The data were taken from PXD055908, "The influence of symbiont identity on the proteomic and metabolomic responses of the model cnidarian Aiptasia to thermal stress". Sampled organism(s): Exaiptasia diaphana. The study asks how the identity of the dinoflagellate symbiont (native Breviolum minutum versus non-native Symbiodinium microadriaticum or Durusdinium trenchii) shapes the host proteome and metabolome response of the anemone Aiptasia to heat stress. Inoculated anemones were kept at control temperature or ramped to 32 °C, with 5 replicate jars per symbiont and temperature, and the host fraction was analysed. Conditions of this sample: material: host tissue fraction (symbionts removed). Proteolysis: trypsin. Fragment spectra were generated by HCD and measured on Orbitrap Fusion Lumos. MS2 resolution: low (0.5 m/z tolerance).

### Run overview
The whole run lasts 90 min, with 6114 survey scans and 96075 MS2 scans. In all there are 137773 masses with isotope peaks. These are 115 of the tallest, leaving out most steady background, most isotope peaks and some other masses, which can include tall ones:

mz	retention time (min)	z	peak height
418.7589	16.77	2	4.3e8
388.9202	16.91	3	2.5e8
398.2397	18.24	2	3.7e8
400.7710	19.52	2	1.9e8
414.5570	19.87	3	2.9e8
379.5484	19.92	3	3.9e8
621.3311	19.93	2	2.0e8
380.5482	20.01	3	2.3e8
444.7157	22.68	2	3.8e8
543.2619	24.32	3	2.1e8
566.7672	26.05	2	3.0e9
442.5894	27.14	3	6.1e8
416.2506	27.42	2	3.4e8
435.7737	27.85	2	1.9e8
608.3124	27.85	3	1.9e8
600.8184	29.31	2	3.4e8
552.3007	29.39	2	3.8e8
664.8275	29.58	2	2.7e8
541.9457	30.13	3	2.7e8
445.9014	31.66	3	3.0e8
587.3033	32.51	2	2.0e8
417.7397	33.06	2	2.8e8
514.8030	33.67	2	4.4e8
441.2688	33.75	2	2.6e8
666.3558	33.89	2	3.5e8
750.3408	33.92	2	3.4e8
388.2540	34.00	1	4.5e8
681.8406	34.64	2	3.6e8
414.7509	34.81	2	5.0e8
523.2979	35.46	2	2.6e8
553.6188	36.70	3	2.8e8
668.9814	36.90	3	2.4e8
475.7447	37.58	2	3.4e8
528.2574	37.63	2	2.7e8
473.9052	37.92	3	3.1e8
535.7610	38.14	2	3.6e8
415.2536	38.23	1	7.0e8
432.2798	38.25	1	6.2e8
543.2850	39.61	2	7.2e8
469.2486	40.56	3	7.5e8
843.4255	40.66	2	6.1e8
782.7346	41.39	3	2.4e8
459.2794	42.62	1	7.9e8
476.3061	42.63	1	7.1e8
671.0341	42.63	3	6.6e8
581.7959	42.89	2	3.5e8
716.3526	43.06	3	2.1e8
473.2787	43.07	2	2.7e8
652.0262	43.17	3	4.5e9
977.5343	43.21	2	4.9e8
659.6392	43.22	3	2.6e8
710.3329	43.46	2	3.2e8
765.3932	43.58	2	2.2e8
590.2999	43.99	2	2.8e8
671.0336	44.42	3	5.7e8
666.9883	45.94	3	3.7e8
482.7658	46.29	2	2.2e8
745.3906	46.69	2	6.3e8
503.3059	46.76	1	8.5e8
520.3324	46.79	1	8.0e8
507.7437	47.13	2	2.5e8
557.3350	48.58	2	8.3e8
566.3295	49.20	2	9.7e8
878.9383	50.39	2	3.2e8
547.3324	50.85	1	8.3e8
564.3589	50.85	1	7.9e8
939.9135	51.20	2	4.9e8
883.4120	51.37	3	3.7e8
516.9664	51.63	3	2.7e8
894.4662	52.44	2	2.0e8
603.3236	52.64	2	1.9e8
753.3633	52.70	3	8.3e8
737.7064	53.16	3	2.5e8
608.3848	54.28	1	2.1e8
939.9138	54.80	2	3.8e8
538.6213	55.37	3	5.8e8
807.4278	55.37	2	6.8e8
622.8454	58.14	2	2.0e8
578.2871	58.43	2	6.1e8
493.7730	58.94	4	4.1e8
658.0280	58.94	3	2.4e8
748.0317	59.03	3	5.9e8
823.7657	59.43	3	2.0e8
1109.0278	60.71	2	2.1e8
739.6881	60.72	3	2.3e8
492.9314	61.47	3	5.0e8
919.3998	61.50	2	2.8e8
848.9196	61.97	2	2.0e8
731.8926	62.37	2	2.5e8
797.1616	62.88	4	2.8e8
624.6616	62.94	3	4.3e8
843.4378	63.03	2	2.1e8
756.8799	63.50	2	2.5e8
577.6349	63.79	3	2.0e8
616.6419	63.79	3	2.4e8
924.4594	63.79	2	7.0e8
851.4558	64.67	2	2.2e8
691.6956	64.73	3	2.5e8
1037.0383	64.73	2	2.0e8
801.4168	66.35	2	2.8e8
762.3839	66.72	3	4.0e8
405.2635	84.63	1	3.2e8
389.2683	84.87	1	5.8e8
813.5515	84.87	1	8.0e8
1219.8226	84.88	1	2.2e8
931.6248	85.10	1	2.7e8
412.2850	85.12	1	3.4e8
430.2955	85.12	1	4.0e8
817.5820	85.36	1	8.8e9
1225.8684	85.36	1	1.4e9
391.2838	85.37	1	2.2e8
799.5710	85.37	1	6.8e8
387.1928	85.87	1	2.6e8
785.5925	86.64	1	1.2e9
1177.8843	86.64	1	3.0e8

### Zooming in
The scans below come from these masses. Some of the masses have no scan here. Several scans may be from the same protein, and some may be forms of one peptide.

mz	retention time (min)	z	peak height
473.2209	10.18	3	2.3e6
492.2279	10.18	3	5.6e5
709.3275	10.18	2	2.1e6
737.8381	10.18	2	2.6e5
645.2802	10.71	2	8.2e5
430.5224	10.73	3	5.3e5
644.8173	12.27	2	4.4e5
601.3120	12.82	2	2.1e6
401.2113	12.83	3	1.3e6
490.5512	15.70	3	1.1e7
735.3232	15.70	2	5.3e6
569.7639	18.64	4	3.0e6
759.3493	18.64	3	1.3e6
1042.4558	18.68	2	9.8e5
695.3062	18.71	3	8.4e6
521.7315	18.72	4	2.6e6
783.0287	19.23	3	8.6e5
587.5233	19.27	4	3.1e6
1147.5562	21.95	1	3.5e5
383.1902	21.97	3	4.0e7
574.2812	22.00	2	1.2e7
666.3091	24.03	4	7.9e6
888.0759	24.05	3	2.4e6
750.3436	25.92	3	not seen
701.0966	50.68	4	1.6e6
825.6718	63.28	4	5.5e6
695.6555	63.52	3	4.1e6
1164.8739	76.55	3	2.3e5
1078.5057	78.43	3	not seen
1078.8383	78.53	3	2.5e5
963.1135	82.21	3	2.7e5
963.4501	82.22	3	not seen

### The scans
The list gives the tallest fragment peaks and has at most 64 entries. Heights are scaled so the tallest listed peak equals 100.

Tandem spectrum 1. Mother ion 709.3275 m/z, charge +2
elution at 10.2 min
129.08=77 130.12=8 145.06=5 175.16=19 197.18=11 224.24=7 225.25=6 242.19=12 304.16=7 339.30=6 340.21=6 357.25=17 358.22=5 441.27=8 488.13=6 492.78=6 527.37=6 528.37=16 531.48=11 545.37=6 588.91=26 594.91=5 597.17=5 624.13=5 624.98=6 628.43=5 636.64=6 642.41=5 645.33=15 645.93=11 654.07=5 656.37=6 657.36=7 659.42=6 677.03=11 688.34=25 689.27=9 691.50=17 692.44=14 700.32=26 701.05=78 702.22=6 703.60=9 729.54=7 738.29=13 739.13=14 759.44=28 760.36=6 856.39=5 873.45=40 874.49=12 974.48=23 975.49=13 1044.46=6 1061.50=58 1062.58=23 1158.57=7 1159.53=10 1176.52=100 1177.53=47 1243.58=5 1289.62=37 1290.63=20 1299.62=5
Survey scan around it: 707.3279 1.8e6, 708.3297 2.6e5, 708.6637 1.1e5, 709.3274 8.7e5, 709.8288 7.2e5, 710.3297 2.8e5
Peptide: KLDSTNAC[+57.0215]SHER (confident)
What each peak is:
175.16 → y1
224.24 → b2-H2O
242.19 → b2
304.16 → y2
339.30 → b3-H2O
340.21 → b3-NH3
357.25 → b3
358.22 → b3 isotope
441.27 → y3
527.37 → b5-H2O
528.37 → b5-NH3 or y4
531.48 → y9++
545.37 → b5
588.91 → y10++
642.41 → b6-NH3
645.33 → y11++
659.42 → b6
688.34 → y5
689.27 → y5 isotope
700.32 → parent-H2O++
759.44 → y6
760.36 → y6 isotope
856.39 → y7-NH3
873.45 → y7
874.49 → y7 isotope
974.48 → y8
975.49 → y8 isotope
1044.46 → y9-NH3
1061.50 → y9
1062.58 → y9 isotope
1158.57 → y10-H2O
1159.53 → y10-NH3
1176.52 → y10
1177.53 → y10 isotope
1243.58 → b11
1289.62 → y11
1290.63 → y11 isotope

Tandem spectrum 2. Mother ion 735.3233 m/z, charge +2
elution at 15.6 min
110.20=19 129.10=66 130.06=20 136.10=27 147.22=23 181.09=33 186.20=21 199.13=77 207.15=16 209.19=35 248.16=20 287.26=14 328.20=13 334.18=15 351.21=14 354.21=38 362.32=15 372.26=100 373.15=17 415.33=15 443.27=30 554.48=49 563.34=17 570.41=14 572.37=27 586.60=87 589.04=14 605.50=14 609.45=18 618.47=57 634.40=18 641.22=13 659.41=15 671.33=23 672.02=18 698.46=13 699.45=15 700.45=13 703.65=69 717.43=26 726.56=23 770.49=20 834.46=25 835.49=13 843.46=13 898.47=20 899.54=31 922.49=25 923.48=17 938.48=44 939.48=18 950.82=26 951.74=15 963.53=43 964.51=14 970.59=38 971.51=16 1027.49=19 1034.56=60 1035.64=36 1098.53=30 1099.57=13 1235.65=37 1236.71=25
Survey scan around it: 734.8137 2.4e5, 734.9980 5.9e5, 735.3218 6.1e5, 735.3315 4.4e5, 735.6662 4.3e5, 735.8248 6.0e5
Peptide: AYHAESIAM[+15.9949]EGM[+15.9949]K (confident)
What each peak is:
110.20 → Imm-H
129.10 → y1-H2O
136.10 → Imm-Y
147.22 → y1
207.15 → a2
334.18 → y3-NH3
351.21 → y3
354.21 → b3-H2O
372.26 → b3
373.15 → b3 isotope
415.33 → a4
443.27 → b4
572.37 → b5
589.04 → b11++
618.47 → y11++
659.41 → b6
698.46 → y6
726.56 → parent-H2O++
843.46 → b8
898.47 → y8
1027.49 → y9
1098.53 → y10
1099.57 → y10 isotope
1235.65 → y11
1236.71 → y11 isotope

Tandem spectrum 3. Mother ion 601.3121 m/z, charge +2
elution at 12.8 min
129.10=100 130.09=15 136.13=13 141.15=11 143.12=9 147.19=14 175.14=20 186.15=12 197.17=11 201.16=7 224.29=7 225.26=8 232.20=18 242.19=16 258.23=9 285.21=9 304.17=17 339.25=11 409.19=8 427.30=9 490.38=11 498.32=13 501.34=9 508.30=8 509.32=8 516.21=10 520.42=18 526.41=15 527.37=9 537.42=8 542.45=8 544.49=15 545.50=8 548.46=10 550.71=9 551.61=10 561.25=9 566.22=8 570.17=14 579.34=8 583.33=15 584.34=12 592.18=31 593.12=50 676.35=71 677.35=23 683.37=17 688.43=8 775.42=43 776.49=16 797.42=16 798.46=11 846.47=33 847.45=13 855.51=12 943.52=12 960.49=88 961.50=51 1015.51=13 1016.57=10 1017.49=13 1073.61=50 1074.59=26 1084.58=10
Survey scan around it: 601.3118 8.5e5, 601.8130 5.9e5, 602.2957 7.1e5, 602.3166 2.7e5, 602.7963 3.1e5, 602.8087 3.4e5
Peptide: KLNAVGEEEGR (confident)
What each peak is:
175.14 → y1
224.29 → b2-H2O
225.26 → b2-NH3
232.20 → y2
242.19 → b2
339.25 → b3-NH3
409.19 → b4-H2O
427.30 → b4
490.38 → y4
508.30 → b5-H2O
526.41 → b5
537.42 → y10++
583.33 → b6
592.18 → parent-H2O++
676.35 → y6
677.35 → y6 isotope
775.42 → y7
776.49 → y7 isotope
846.47 → y8
847.45 → y8 isotope
960.49 → y9
961.50 → y9 isotope
1073.61 → y10
1074.59 → y10 isotope

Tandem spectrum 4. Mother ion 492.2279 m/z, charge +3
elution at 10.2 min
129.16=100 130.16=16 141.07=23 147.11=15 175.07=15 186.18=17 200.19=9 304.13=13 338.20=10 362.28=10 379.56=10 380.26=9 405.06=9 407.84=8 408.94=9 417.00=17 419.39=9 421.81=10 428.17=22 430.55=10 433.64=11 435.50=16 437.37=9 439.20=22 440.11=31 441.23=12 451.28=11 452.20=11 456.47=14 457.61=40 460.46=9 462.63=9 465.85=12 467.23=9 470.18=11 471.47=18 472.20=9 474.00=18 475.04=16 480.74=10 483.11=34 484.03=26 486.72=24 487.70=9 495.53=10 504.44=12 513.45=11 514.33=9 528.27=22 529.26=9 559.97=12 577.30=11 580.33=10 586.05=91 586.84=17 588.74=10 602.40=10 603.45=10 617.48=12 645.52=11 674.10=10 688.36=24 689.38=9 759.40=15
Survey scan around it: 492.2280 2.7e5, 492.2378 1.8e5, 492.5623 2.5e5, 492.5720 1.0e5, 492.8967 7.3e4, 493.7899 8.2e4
Relative to scan 1, this peptide measures about 57.02 Da heavier. Recurring here: that scan's y1, y2, y5, y6, y10++ and y11++. Moved by the same mass: that scan's b5 to 602.40.
Peptide: [+57.0215]-KLDSTNAC[+57.0215]SHER (possible) / KLD[+57.0215]STNAC[+57.0215]SHER (unlikely)
What each peak is (first sequence):
175.07 → y1
186.18 → b1
304.13 → y2
380.26 → y6++
437.37 → y7++
528.27 → y4
529.26 → y4 isotope
586.05 → b10++
588.74 → y10++
602.40 → b5
645.52 → y11++
688.36 → y5
689.38 → y5 isotope
759.40 → y6

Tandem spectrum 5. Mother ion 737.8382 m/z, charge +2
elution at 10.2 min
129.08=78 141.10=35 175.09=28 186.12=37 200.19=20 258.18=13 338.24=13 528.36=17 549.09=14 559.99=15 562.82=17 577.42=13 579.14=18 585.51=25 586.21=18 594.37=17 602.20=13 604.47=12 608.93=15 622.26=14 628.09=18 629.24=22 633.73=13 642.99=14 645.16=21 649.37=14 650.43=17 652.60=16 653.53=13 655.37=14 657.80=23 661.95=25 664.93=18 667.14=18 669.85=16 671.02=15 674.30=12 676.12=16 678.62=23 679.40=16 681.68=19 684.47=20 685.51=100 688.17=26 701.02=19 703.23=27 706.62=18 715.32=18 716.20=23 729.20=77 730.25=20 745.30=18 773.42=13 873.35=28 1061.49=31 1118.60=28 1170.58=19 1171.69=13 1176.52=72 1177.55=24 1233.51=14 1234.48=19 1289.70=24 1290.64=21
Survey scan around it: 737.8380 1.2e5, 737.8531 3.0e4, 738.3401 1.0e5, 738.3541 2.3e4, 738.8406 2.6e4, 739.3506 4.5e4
Peptide: unassigned

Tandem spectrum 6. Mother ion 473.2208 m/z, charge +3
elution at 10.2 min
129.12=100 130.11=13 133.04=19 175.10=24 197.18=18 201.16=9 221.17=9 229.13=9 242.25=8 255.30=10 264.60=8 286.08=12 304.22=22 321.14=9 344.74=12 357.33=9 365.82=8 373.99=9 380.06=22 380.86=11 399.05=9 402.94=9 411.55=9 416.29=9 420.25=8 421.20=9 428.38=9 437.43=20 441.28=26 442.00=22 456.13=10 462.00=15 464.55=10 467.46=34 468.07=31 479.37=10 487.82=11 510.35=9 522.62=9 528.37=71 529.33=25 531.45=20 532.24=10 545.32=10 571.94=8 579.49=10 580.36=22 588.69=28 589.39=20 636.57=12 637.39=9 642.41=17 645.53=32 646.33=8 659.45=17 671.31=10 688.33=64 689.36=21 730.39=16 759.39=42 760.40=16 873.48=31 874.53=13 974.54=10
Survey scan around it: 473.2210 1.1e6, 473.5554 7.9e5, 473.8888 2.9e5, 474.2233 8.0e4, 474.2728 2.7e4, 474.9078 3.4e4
Same neutral mass as scan 1, in a different charge state and at about the same time. Recurring here: that scan's y2, y3, y5, y6, y7, y8, y9++ and y11++.
Peptide: KLDSTNAC[+57.0215]SHER (confident)
What each peak is:
175.10 → y1
221.17 → y3++
242.25 → b2
304.22 → y2
344.74 → y5++
365.82 → b7++
416.29 → a4
441.28 → y3
467.46 → parent-H2O+++
487.82 → y8++
528.37 → y4
529.33 → y4 isotope
531.45 → y9++
545.32 → b5
645.53 → y11++
659.45 → b6
671.31 → y5-NH3
688.33 → y5
689.36 → y5 isotope
730.39 → b7
759.39 → y6
760.40 → y6 isotope
873.48 → y7
874.53 → y7 isotope
974.54 → y8

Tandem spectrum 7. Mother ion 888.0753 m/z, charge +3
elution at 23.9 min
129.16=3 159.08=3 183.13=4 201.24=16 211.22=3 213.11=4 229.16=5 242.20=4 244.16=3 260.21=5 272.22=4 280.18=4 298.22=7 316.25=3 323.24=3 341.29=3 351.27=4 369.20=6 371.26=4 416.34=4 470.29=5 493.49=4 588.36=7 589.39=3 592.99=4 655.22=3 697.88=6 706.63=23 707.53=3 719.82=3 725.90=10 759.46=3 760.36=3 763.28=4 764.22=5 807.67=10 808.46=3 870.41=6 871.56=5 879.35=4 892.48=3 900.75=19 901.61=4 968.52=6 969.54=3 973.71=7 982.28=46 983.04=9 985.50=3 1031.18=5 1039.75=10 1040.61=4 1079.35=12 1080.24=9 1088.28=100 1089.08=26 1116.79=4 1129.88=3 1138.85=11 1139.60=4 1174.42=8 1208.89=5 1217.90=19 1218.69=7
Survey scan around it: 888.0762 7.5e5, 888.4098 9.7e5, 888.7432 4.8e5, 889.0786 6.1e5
Peptide: EVSATPDYGESDQVAKPQGDRC[+57.0215]PR (confident)
What each peak is:
201.24 → a2
229.16 → b2
272.22 → y2
298.22 → b3-H2O
316.25 → b3
369.20 → b4-H2O
470.29 → b5-H2O
588.36 → y4
589.39 → y4 isotope
706.63 → y12++
725.90 → y19+++
760.36 → y6
807.67 → y14++
870.41 → y7-H2O
900.75 → y16++
968.52 → y8-NH3
969.54 → y8-NH3 isotope
982.28 → y17++
985.50 → y8
1039.75 → y18++
1079.35 → y19-H2O++ or y19-NH3++
1088.28 → y19++
1138.85 → y20++
1174.42 → y21++
1217.90 → y22++

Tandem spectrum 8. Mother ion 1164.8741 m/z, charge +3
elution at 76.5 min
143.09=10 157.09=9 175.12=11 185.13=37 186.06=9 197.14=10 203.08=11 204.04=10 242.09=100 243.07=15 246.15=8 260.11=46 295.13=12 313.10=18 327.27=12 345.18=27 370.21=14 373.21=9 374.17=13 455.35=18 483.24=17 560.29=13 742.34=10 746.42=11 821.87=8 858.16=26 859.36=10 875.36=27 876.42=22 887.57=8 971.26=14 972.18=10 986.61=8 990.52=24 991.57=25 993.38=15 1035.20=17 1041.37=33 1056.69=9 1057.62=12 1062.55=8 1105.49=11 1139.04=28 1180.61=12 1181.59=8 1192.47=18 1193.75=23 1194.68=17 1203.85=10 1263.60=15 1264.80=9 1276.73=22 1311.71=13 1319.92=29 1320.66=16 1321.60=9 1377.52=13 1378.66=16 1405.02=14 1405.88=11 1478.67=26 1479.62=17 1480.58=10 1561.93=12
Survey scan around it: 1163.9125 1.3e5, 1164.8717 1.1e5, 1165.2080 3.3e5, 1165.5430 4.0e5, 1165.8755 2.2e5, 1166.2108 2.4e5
Peptide: DSGLPSQGLSFQYGDILHVTNASDDEWWQAR (confident)
What each peak is:
157.09 → y1-H2O
175.12 → y1
185.13 → b2-H2O
203.08 → b2
242.09 → b3-H2O
246.15 → y2
260.11 → b3
345.18 → a4
373.21 → b4
374.17 → y3
560.29 → y4
742.34 → b8
746.42 → y5
858.16 → y14++
875.36 → y6
971.26 → y16++
990.52 → y7
1105.49 → y8
1192.47 → y9
1193.75 → y20-H2O++
1263.60 → y10
1319.92 → y22++
1377.52 → y11
1405.02 → y24++
1478.67 → y12
1479.62 → y12 isotope

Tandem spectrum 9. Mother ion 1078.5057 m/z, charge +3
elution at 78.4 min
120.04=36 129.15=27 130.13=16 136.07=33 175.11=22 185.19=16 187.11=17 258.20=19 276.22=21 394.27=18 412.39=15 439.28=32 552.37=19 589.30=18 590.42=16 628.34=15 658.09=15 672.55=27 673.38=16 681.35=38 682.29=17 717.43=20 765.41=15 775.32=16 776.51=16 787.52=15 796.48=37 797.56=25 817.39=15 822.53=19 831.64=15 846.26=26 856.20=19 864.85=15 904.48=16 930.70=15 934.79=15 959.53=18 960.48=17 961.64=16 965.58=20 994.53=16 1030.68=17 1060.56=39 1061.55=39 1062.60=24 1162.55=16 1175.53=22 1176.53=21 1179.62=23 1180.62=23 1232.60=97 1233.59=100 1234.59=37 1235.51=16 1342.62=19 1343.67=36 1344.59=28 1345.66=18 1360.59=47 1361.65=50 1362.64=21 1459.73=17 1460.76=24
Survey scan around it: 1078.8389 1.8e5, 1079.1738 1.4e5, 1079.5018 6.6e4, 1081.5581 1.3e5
Peptide: AM[+15.9949]KLEQEFGEYFTALVQGDTYDEIYTR (confident)
What each peak is:
120.04 → Imm-F
136.07 → Imm-Y
175.11 → y1
258.20 → y2-H2O
276.22 → y2
439.28 → y3
552.37 → y4
589.30 → b5
681.35 → y5
682.29 → y5 isotope
717.43 → b6
796.48 → y6
797.56 → y6 isotope
822.53 → y14++ or b14-H2O++
831.64 → b14++
959.53 → y7
1060.56 → y8
1162.55 → b10-NH3
1175.53 → y9
1176.53 → y9 isotope
1179.62 → b10
1232.60 → y10
1342.62 → b11
1360.59 → y11
1361.65 → y11 isotope
1459.73 → y12

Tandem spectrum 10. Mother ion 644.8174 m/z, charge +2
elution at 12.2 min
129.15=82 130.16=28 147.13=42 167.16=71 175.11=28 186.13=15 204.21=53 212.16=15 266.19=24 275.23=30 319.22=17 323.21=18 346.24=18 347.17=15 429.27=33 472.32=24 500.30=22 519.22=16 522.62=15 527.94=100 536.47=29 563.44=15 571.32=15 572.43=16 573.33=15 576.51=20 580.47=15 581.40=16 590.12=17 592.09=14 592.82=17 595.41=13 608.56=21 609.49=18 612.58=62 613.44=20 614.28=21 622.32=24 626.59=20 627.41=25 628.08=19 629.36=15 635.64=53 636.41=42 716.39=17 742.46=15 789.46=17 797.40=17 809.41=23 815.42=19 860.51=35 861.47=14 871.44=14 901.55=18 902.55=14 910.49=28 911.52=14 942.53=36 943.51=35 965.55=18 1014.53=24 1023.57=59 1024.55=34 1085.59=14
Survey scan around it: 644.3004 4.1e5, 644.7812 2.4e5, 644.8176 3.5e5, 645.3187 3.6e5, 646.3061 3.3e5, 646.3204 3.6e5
Peptide: AYH[+57.0215]AESVQAAGK (likely)
What each peak is:
129.15 → y1-H2O
147.13 → y1
186.13 → y2-H2O
204.21 → y2
275.23 → y3
346.24 → y4
429.27 → b3
472.32 → a4
500.30 → b4
527.94 → y10++
629.36 → b5
635.64 → parent-H2O++
716.39 → b6
789.46 → y8
797.40 → b7-H2O
815.42 → b7
860.51 → y9
861.47 → y9 isotope
1014.53 → b9
1085.59 → b10

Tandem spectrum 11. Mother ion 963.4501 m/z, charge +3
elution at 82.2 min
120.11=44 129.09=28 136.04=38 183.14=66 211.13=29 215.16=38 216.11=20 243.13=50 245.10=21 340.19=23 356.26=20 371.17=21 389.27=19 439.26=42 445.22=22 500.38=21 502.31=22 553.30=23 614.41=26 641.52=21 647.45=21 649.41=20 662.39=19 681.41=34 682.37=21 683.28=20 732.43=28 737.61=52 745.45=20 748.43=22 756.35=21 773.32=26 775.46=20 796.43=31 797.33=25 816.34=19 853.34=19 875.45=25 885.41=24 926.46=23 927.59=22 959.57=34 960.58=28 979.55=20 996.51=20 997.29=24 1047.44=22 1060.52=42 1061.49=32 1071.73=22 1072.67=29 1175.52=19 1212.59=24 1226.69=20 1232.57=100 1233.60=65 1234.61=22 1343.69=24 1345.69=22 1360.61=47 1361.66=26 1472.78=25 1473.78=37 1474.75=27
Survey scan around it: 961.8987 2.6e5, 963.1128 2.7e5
Peptide: LEQEFGEYFTALVQGDTYDEIYTR via the M+1 peak (confident)
What each peak is:
120.11 → Imm-F
136.04 → Imm-Y
215.16 → a2
243.13 → b2
371.17 → b3
439.26 → y3
500.38 → b4
647.45 → b5
681.41 → y5
796.43 → y6
816.34 → b7-NH3
959.57 → y7
996.51 → b8
1060.52 → y8
1061.49 → y8 isotope
1175.52 → y9
1232.57 → y10
1233.60 → y10 isotope
1343.69 → y11-NH3
1360.61 → y11
1361.66 → y11 isotope

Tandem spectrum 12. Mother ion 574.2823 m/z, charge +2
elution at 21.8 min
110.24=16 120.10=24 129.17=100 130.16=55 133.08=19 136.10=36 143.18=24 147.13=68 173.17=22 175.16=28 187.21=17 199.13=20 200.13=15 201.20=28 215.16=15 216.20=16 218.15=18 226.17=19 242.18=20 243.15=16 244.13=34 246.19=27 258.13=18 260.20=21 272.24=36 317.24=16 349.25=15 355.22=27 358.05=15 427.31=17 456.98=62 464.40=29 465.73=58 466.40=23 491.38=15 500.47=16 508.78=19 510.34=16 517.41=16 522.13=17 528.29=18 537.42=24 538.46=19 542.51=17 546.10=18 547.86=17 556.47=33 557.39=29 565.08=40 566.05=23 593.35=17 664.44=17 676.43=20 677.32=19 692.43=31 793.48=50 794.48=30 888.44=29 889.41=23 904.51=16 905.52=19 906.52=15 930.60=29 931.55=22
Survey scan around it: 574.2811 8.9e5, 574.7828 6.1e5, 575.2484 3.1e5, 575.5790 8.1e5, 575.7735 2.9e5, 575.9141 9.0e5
Peptide: GC[+57.0215]HTVEFGIK (confident)
What each peak is:
110.24 → Imm-H
120.10 → Imm-F
129.17 → y1-H2O
147.13 → y1
218.15 → b2
260.20 → y2
317.24 → y3
355.22 → b3
464.40 → y4
465.73 → y8++
565.08 → parent-H2O++
593.35 → y5
692.43 → y6
793.48 → y7
794.48 → y7 isotope
888.44 → b8
930.60 → y8

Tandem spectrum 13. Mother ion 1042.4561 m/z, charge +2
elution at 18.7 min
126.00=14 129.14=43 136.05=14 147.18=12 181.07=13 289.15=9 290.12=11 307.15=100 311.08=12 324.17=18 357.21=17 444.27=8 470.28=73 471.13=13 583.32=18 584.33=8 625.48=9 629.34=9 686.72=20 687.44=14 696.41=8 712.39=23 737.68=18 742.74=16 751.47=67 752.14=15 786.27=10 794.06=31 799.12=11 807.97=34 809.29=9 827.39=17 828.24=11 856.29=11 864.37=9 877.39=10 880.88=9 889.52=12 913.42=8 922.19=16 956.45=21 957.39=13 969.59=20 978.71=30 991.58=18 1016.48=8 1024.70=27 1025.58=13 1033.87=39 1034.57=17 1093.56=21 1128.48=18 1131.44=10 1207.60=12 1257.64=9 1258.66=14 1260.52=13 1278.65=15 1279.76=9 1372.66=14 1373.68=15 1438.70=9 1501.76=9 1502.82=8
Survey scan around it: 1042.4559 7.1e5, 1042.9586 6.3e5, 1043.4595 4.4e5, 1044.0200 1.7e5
Peptide: KLDSTTC[+57.0215]ANHEDEIYC[+57.0215]K (confident)
What each peak is:
129.14 → y1-H2O
136.05 → Imm-Y
147.18 → y1
289.15 → y2-H2O
290.12 → y2-NH3
307.15 → y2
357.21 → b3
444.27 → b4
470.28 → y3
471.13 → y3 isotope
583.32 → y4
584.33 → y4 isotope
629.34 → b6-NH3
712.39 → y5
751.47 → b13++
807.97 → b14++
827.39 → y6
828.24 → y6 isotope
864.37 → y14++
877.39 → b8
889.52 → b15++
922.19 → y15++
956.45 → y7
957.39 → y7 isotope
969.59 → b16++ or y16-H2O++
978.71 → y16++
991.58 → b9
1033.87 → parent-H2O++
1093.56 → y8
1128.48 → b10
1207.60 → y9
1257.64 → b11
1260.52 → y10-H2O
1278.65 → y10
1279.76 → y10 isotope
1372.66 → b12
1438.70 → y11
1501.76 → b13
1502.82 → b13 isotope

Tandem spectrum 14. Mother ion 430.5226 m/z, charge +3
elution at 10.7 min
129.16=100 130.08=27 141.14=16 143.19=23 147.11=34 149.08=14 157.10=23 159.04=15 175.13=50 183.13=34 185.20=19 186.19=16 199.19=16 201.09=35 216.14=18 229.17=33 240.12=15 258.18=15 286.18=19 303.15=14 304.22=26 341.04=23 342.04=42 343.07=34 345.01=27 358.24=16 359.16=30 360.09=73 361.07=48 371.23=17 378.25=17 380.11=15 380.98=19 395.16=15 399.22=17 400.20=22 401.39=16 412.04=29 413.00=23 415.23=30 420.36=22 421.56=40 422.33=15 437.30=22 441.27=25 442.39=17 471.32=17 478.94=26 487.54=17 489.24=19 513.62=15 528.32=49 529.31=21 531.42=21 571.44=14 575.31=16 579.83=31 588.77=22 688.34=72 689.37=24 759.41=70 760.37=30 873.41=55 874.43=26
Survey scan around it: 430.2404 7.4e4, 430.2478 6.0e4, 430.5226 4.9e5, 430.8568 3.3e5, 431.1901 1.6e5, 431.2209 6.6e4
Compared with scan 1, the neutral mass is about 128.09 Da lighter. The peaks in common include scan 1's y1, y2, y3, y5, y6, y7 and y10++. Shifted by that mass: that scan's b3 to 229.17 (b2 here).
Peptide: LDSTNAC[+57.0215]SHER (confident)
What each peak is:
175.13 → y1
201.09 → a2
229.17 → b2
304.22 → y2
345.01 → y5++
399.22 → b4-H2O
437.30 → y7++
441.27 → y3
528.32 → y4
529.31 → y4 isotope
531.42 → y9++ or b5
588.77 → y10++
688.34 → y5
689.37 → y5 isotope
759.41 → y6
760.37 → y6 isotope
873.41 → y7
874.43 → y7 isotope

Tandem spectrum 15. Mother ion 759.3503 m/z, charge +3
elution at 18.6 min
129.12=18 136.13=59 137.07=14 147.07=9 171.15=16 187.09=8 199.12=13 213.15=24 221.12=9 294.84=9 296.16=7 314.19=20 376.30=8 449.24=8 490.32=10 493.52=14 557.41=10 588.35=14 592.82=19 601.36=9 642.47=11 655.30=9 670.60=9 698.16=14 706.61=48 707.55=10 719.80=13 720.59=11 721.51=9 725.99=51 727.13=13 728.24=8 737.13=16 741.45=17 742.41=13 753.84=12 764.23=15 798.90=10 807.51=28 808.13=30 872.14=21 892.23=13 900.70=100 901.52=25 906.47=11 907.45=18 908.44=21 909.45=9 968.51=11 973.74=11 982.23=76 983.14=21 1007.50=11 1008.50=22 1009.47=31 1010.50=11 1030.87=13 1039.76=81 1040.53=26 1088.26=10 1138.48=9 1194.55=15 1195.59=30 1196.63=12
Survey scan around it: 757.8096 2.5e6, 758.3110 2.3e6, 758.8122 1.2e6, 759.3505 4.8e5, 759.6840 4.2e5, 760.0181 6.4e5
Relative to scan 7, this peptide measures about 386.17 Da lighter. Recurring here: that scan's y4, y12++, y14++, y16++, y17++, y18++, y19++ and y19+++.
Peptide: TPDYGESDQVAKPQGDRC[+57.0215]PR (confident)
What each peak is:
136.13 → Imm-Y
171.15 → a2
199.12 → b2
294.84 → y4++
296.16 → b3-H2O
314.19 → b3
449.24 → a4
493.52 → y8++
557.41 → y9++
588.35 → y4
592.82 → y10++
642.47 → y11++
655.30 → y17+++
706.61 → y12++
725.99 → y19+++
764.23 → y13++
807.51 → y14++
872.14 → y15++
900.70 → y16++
968.51 → y8-NH3
982.23 → y17++
1039.76 → y18++
1088.26 → y19++

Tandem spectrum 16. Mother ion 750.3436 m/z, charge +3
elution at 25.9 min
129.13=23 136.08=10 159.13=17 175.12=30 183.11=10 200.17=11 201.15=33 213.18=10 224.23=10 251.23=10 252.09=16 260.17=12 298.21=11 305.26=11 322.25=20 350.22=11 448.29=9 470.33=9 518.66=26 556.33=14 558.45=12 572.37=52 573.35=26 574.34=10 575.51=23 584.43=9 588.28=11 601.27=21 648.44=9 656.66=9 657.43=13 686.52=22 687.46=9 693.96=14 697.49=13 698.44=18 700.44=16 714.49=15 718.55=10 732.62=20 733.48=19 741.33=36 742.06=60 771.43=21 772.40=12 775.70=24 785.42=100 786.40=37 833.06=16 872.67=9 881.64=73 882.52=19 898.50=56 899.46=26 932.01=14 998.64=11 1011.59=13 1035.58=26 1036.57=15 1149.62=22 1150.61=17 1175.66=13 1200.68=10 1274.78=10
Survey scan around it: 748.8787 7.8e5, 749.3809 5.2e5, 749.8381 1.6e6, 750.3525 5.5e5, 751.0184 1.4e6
Compared with scan 7, this peptide measures about 413.20 Da lighter. Shifted by that mass, divided by the ion's charge: that scan's y4 to 175.12 (y1 here), y8 to 572.37 (y5 here), y14++ to 601.27 (y11++ here), y16++ to 693.96 (y13++ here), y18++ to 833.06 (y15++ here).
Peptide: EVSATPDYGESDQVAKPQGDR (probable)
What each peak is:
136.08 → Imm-Y
175.12 → y1
201.15 → a2
298.21 → b3-H2O
470.33 → b5-H2O
572.37 → y5
573.35 → y5 isotope
588.28 → y16+++
601.27 → y11++
693.96 → y13++
700.44 → y6 or b7
771.43 → y7
772.40 → y7 isotope
775.70 → y14++ or b15++
833.06 → y15++
881.64 → y16++
932.01 → y17++
998.64 → y9
1200.68 → y11

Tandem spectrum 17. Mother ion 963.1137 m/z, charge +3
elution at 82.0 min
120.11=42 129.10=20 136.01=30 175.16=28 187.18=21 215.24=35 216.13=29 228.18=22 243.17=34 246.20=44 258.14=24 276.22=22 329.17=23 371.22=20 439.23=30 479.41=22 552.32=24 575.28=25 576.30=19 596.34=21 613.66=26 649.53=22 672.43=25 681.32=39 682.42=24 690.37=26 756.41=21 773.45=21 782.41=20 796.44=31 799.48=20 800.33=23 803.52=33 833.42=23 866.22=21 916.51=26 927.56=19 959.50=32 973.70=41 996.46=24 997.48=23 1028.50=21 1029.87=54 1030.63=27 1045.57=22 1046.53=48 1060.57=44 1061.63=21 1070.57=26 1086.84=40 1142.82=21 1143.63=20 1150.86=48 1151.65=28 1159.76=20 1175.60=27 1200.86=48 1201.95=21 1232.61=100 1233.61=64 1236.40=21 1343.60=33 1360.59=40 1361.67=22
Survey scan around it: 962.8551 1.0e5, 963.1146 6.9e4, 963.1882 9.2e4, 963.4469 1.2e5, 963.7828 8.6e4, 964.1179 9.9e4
Against scan 9, this peptide measures about 346.18 Da lighter. The peaks in common include that scan's y4, y5, y6, y7, y8, y9, y10 and y11. Moved by the same mass: that scan's b5 to 243.17 (b2 here), b6 to 371.22 (b3 here), b10 to 833.42 (b7 here), b11 to 996.46 (b8 here).
Peptide: LEQEFGEYFTALVQGDTYDEIYTR (confident)
What each peak is:
120.11 → Imm-F
136.01 → Imm-Y
175.16 → y1
215.24 → a2
243.17 → b2
258.14 → y2-H2O
276.22 → y2
371.22 → b3
439.23 → y3
552.32 → y4
681.32 → y5
796.44 → y6
833.42 → b7
959.50 → y7
996.46 → b8
1046.53 → b18++
1060.57 → y8
1061.63 → y8 isotope
1159.76 → b20-H2O++
1175.60 → y9
1232.61 → y10
1233.61 → y10 isotope
1343.60 → y11-NH3
1360.59 → y11
1361.67 → y11 isotope

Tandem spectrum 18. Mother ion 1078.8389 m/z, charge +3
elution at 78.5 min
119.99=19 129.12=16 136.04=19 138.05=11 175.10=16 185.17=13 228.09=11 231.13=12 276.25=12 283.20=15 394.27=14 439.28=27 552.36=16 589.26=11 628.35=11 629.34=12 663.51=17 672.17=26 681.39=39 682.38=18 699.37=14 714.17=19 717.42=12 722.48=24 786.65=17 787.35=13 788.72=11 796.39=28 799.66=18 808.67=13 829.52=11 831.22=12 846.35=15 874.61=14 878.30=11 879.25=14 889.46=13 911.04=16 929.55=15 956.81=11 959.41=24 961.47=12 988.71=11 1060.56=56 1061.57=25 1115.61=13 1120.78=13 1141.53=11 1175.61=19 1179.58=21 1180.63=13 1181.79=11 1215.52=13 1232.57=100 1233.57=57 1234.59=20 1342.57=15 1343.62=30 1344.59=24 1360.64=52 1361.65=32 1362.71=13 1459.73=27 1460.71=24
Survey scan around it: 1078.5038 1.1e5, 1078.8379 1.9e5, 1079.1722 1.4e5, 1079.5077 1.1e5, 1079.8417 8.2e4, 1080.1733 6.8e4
Peptide: AM[+15.9949]KLEQEFGEYFTALVQGDTYDEIYTR via the M+1 peak (confident)
What each peak is:
119.99 → Imm-F
136.04 → Imm-Y
175.10 → y1
231.13 → b4++
276.25 → y2
439.28 → y3
552.36 → y4
589.26 → b5
681.39 → y5
682.38 → y5 isotope
699.37 → b6-H2O
717.42 → b6
796.39 → y6
846.35 → b7
959.41 → y7
1060.56 → y8
1061.57 → y8 isotope
1175.61 → y9
1179.58 → b10
1180.63 → b10 isotope
1215.52 → y10-NH3
1232.57 → y10
1233.57 → y10 isotope
1342.57 → b11
1343.62 → y11-NH3
1344.59 → y11-NH3 isotope
1360.64 → y11
1361.65 → y11 isotope
1459.73 → y12
1460.71 → y12 isotope

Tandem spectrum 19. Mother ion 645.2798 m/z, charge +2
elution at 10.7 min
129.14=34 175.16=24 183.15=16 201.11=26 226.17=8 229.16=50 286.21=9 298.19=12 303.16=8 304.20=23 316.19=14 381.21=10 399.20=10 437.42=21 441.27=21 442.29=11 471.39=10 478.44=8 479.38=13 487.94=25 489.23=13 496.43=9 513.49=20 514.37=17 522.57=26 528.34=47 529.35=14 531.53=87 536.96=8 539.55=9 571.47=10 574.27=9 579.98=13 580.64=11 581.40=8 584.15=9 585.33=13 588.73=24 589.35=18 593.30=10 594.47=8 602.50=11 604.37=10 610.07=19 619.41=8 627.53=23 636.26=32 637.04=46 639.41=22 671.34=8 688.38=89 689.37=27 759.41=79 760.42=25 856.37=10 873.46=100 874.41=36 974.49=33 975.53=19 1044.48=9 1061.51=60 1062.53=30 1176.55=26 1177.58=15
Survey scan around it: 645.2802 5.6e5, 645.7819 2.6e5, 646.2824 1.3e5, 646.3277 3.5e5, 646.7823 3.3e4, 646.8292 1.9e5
Same neutral mass as scan 14, in a different charge state and at about the same time. Recurring here: that scan's y1, y2, y3, y4, y5, y6, y7 and y7++.
Peptide: LDSTNAC[+57.0215]SHER (confident)
What each peak is:
175.16 → y1
201.11 → a2
229.16 → b2
286.21 → y2-H2O
298.19 → b3-H2O
304.20 → y2
316.19 → b3
399.20 → b4-H2O
437.42 → y7++
441.27 → y3
487.94 → y8++
528.34 → y4
529.35 → y4 isotope
531.53 → y9++
585.33 → b6-NH3
602.50 → b6
636.26 → parent-H2O++
671.34 → y5-NH3
688.38 → y5
689.37 → y5 isotope
759.41 → y6
760.42 → y6 isotope
856.37 → y7-NH3
873.46 → y7
874.41 → y7 isotope
974.49 → y8
975.53 → y8 isotope
1044.48 → y9-NH3
1061.51 → y9
1062.53 → y9 isotope
1176.55 → y10
1177.58 → y10 isotope

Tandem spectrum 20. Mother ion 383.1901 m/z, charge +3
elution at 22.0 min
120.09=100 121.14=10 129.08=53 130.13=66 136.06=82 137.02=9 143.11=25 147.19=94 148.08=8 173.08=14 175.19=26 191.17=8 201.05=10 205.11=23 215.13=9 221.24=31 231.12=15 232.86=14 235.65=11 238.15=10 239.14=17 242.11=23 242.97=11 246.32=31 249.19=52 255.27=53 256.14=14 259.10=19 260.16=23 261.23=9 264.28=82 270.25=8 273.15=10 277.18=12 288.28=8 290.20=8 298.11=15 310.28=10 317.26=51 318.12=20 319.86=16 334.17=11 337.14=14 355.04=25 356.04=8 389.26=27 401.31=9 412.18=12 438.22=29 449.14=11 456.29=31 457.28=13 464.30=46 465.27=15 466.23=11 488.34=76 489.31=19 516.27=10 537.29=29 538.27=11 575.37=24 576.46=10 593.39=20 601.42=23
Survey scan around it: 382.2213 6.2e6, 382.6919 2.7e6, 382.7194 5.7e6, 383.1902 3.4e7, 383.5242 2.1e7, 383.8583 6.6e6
The same neutral mass as scan 12, in a different charge state and at about the same time. Recurring here: scan 12's b3, y1, y2, y3, y4 and y5.
Peptide: GC[+57.0215]HTVEFGIK (confident)
What each peak is:
120.09 → Imm-F
129.08 → y1-H2O
147.19 → y1
260.16 → y2
317.26 → y3
337.14 → b3-H2O
355.04 → b3
356.04 → b3 isotope
438.22 → b4-H2O
456.29 → b4
457.28 → b4 isotope
464.30 → y4
465.27 → y4 isotope
593.39 → y5

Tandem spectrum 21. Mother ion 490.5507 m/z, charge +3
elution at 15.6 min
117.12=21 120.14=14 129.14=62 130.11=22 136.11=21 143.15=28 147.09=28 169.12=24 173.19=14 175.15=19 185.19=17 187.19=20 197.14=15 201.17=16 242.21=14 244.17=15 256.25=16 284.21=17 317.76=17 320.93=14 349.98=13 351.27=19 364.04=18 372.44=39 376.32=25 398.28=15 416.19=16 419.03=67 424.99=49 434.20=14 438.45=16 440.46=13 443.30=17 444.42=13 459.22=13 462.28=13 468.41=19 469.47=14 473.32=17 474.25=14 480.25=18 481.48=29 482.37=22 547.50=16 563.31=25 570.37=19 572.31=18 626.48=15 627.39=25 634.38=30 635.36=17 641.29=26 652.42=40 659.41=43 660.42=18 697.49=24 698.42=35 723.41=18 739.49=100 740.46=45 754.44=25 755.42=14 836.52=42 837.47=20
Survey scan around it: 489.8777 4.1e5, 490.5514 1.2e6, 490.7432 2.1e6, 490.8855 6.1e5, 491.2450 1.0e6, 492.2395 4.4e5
The same neutral mass as scan 2, in a different charge state and at about the same time. Recurring here: that scan's b4, b5, b6, y3 and y6.
Peptide: AYHAESIAM[+15.9949]EGM[+15.9949]K (confident)
What each peak is:
129.14 → y1-H2O
136.11 → Imm-Y
349.98 → y6++
351.27 → y3
443.30 → b4
462.28 → y4-H2O
480.25 → y4
572.31 → b5
627.39 → y5
659.41 → b6
660.42 → b6 isotope
698.42 → y6
754.44 → b7-H2O
755.42 → b7-H2O isotope

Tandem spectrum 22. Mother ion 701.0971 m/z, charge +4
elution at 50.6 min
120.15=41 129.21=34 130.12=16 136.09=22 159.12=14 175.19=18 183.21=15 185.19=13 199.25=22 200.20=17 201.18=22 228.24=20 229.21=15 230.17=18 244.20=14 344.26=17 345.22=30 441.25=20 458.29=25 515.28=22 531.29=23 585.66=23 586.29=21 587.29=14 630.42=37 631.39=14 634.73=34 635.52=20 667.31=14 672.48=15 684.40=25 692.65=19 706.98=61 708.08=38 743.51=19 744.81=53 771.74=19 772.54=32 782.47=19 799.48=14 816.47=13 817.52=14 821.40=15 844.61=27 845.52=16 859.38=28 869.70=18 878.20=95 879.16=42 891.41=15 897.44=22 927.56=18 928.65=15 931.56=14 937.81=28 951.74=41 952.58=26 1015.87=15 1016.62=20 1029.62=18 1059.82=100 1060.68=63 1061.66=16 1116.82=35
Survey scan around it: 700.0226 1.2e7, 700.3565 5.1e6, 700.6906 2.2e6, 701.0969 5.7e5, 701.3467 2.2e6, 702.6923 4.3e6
Peptide: INDDLISEFPDKFGSC[+57.0215]VPHTTRPR (confident)
What each peak is:
120.15 → Imm-F
175.19 → y1
228.24 → b2
441.25 → b4-NH3
458.29 → b4
630.42 → y5
631.39 → y5 isotope
634.73 → y16+++ or y11++
667.31 → b6-NH3
684.40 → b6
706.98 → y18+++
744.81 → y19+++
878.20 → y15++
951.74 → y16++
1029.62 → b9-H2O
1059.82 → y18++

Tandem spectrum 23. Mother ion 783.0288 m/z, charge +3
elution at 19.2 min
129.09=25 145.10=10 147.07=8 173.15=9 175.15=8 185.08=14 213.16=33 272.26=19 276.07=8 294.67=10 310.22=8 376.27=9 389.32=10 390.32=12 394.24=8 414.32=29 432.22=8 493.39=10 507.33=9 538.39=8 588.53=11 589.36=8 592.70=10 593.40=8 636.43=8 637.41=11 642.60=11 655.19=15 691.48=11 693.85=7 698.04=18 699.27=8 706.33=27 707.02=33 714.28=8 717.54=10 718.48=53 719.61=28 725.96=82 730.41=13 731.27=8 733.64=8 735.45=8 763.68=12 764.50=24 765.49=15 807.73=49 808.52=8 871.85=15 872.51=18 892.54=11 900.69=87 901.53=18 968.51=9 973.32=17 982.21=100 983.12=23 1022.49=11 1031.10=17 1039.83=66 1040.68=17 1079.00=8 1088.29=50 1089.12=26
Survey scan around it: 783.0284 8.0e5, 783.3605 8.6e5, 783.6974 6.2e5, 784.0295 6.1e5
Relative to scan 15, this peptide measures about 71.04 Da heavier. Shared peaks include scan 15's y11++, y14++, y16++, y17++, y17+++, y18++, y19++ and y19+++.
Peptide: ATPDYGESDQVAKPQGDRC[+57.0215]PR (confident)
What each peak is:
145.10 → a2
173.15 → b2
175.15 → y1
272.26 → y2
294.67 → y4++
432.22 → y3
493.39 → y8++
588.53 → y4
592.70 → y10++
642.60 → y11++
655.19 → y17+++
706.33 → y12++ or a7
725.96 → y19+++
730.41 → b14++
807.73 → y14++
900.69 → y16++
968.51 → y8-NH3
982.21 → y17++
1039.83 → y18++
1079.00 → y19-H2O++
1088.29 → y19++

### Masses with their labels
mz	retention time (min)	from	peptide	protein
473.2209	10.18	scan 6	KLDSTNAC[+57.0215]SHER	LIM zinc-binding domain-containing protein (A0A913YTC3)
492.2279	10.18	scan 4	[+57.0215]-KLDSTNAC[+57.0215]SHER (uncertain)	LIM zinc-binding domain-containing protein (A0A913YTC3), if the peptide is right
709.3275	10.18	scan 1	KLDSTNAC[+57.0215]SHER	LIM zinc-binding domain-containing protein (A0A913YTC3)
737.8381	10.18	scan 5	no label	-
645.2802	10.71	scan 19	LDSTNAC[+57.0215]SHER	LIM zinc-binding domain-containing protein (A0A913YTC3)
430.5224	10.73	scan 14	LDSTNAC[+57.0215]SHER	LIM zinc-binding domain-containing protein (A0A913YTC3)
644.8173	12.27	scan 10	AYH[+57.0215]AESVQAAGK (uncertain)	LIM zinc-binding domain-containing protein (A0A913YTC3), if the peptide is right
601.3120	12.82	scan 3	KLNAVGEEEGR	Disks large homolog 1-like (A0A913WR25)
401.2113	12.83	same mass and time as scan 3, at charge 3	KLNAVGEEEGR	Disks large homolog 1-like (A0A913WR25)
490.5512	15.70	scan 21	AYHAESIAM[+15.9949]EGM[+15.9949]K	LIM zinc-binding domain-containing protein (A0A913YTC3)
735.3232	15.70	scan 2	AYHAESIAM[+15.9949]EGM[+15.9949]K	LIM zinc-binding domain-containing protein (A0A913YTC3)
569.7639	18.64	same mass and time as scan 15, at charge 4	TPDYGESDQVAKPQGDRC[+57.0215]PR	LIM zinc-binding domain-containing protein (A0A913YTC3)
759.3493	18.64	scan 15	TPDYGESDQVAKPQGDRC[+57.0215]PR	LIM zinc-binding domain-containing protein (A0A913YTC3)
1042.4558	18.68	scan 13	KLDSTTC[+57.0215]ANHEDEIYC[+57.0215]K	LIM zinc-binding domain-containing protein (A0A913YTC3)
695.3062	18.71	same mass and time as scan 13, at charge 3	KLDSTTC[+57.0215]ANHEDEIYC[+57.0215]K	LIM zinc-binding domain-containing protein (A0A913YTC3)
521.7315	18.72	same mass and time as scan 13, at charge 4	KLDSTTC[+57.0215]ANHEDEIYC[+57.0215]K	LIM zinc-binding domain-containing protein (A0A913YTC3)
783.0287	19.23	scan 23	ATPDYGESDQVAKPQGDRC[+57.0215]PR	LIM zinc-binding domain-containing protein (A0A913YTC3)
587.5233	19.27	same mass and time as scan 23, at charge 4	ATPDYGESDQVAKPQGDRC[+57.0215]PR	LIM zinc-binding domain-containing protein (A0A913YTC3)
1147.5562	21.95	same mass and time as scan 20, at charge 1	GC[+57.0215]HTVEFGIK	LIM zinc-binding domain-containing protein (A0A913YTC3)
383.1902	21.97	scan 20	GC[+57.0215]HTVEFGIK	LIM zinc-binding domain-containing protein (A0A913YTC3)
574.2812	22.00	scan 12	GC[+57.0215]HTVEFGIK	LIM zinc-binding domain-containing protein (A0A913YTC3)
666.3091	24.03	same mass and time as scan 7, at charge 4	EVSATPDYGESDQVAKPQGDRC[+57.0215]PR	LIM zinc-binding domain-containing protein (A0A913YTC3)
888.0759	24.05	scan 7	EVSATPDYGESDQVAKPQGDRC[+57.0215]PR	LIM zinc-binding domain-containing protein (A0A913YTC3)
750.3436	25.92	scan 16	EVSATPDYGESDQVAKPQGDR	LIM zinc-binding domain-containing protein (A0A913YTC3)
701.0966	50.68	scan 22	INDDLISEFPDKFGSC[+57.0215]VPHTTRPR	Disks large homolog 1-like (A0A913WR25)
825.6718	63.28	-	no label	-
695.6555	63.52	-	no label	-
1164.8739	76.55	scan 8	DSGLPSQGLSFQYGDILHVTNASDDEWWQAR	Disks large homolog 1-like (A0A913WR25)
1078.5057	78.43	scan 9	AM[+15.9949]KLEQEFGEYFTALVQGDTYDEIYTR	Disks large homolog 1-like (A0A913WR25)
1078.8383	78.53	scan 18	AM[+15.9949]KLEQEFGEYFTALVQGDTYDEIYTR via the M+1 peak	Disks large homolog 1-like (A0A913WR25)
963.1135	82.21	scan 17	LEQEFGEYFTALVQGDTYDEIYTR	Disks large homolog 1-like (A0A913WR25)
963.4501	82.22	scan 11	LEQEFGEYFTALVQGDTYDEIYTR via the M+1 peak	Disks large homolog 1-like (A0A913WR25)

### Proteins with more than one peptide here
- Scans 1, 2, 6, 7, 12, 13, 14, 15, 16, 19, 20, 21 and 23: 9 peptides of LIM zinc-binding domain-containing protein (A0A913YTC3). These scans cover residues 8-31, 36-48, 62-73, 79-88 and 143-159 of its 184 residues. Scans 4 and 10 may belong here too.
- Scans 3, 8, 9, 11, 17, 18 and 22: 5 peptides of Disks large homolog 1-like (A0A913WR25). These scans cover residues 541-582, 698-721 and 828-854 of its 875 residues.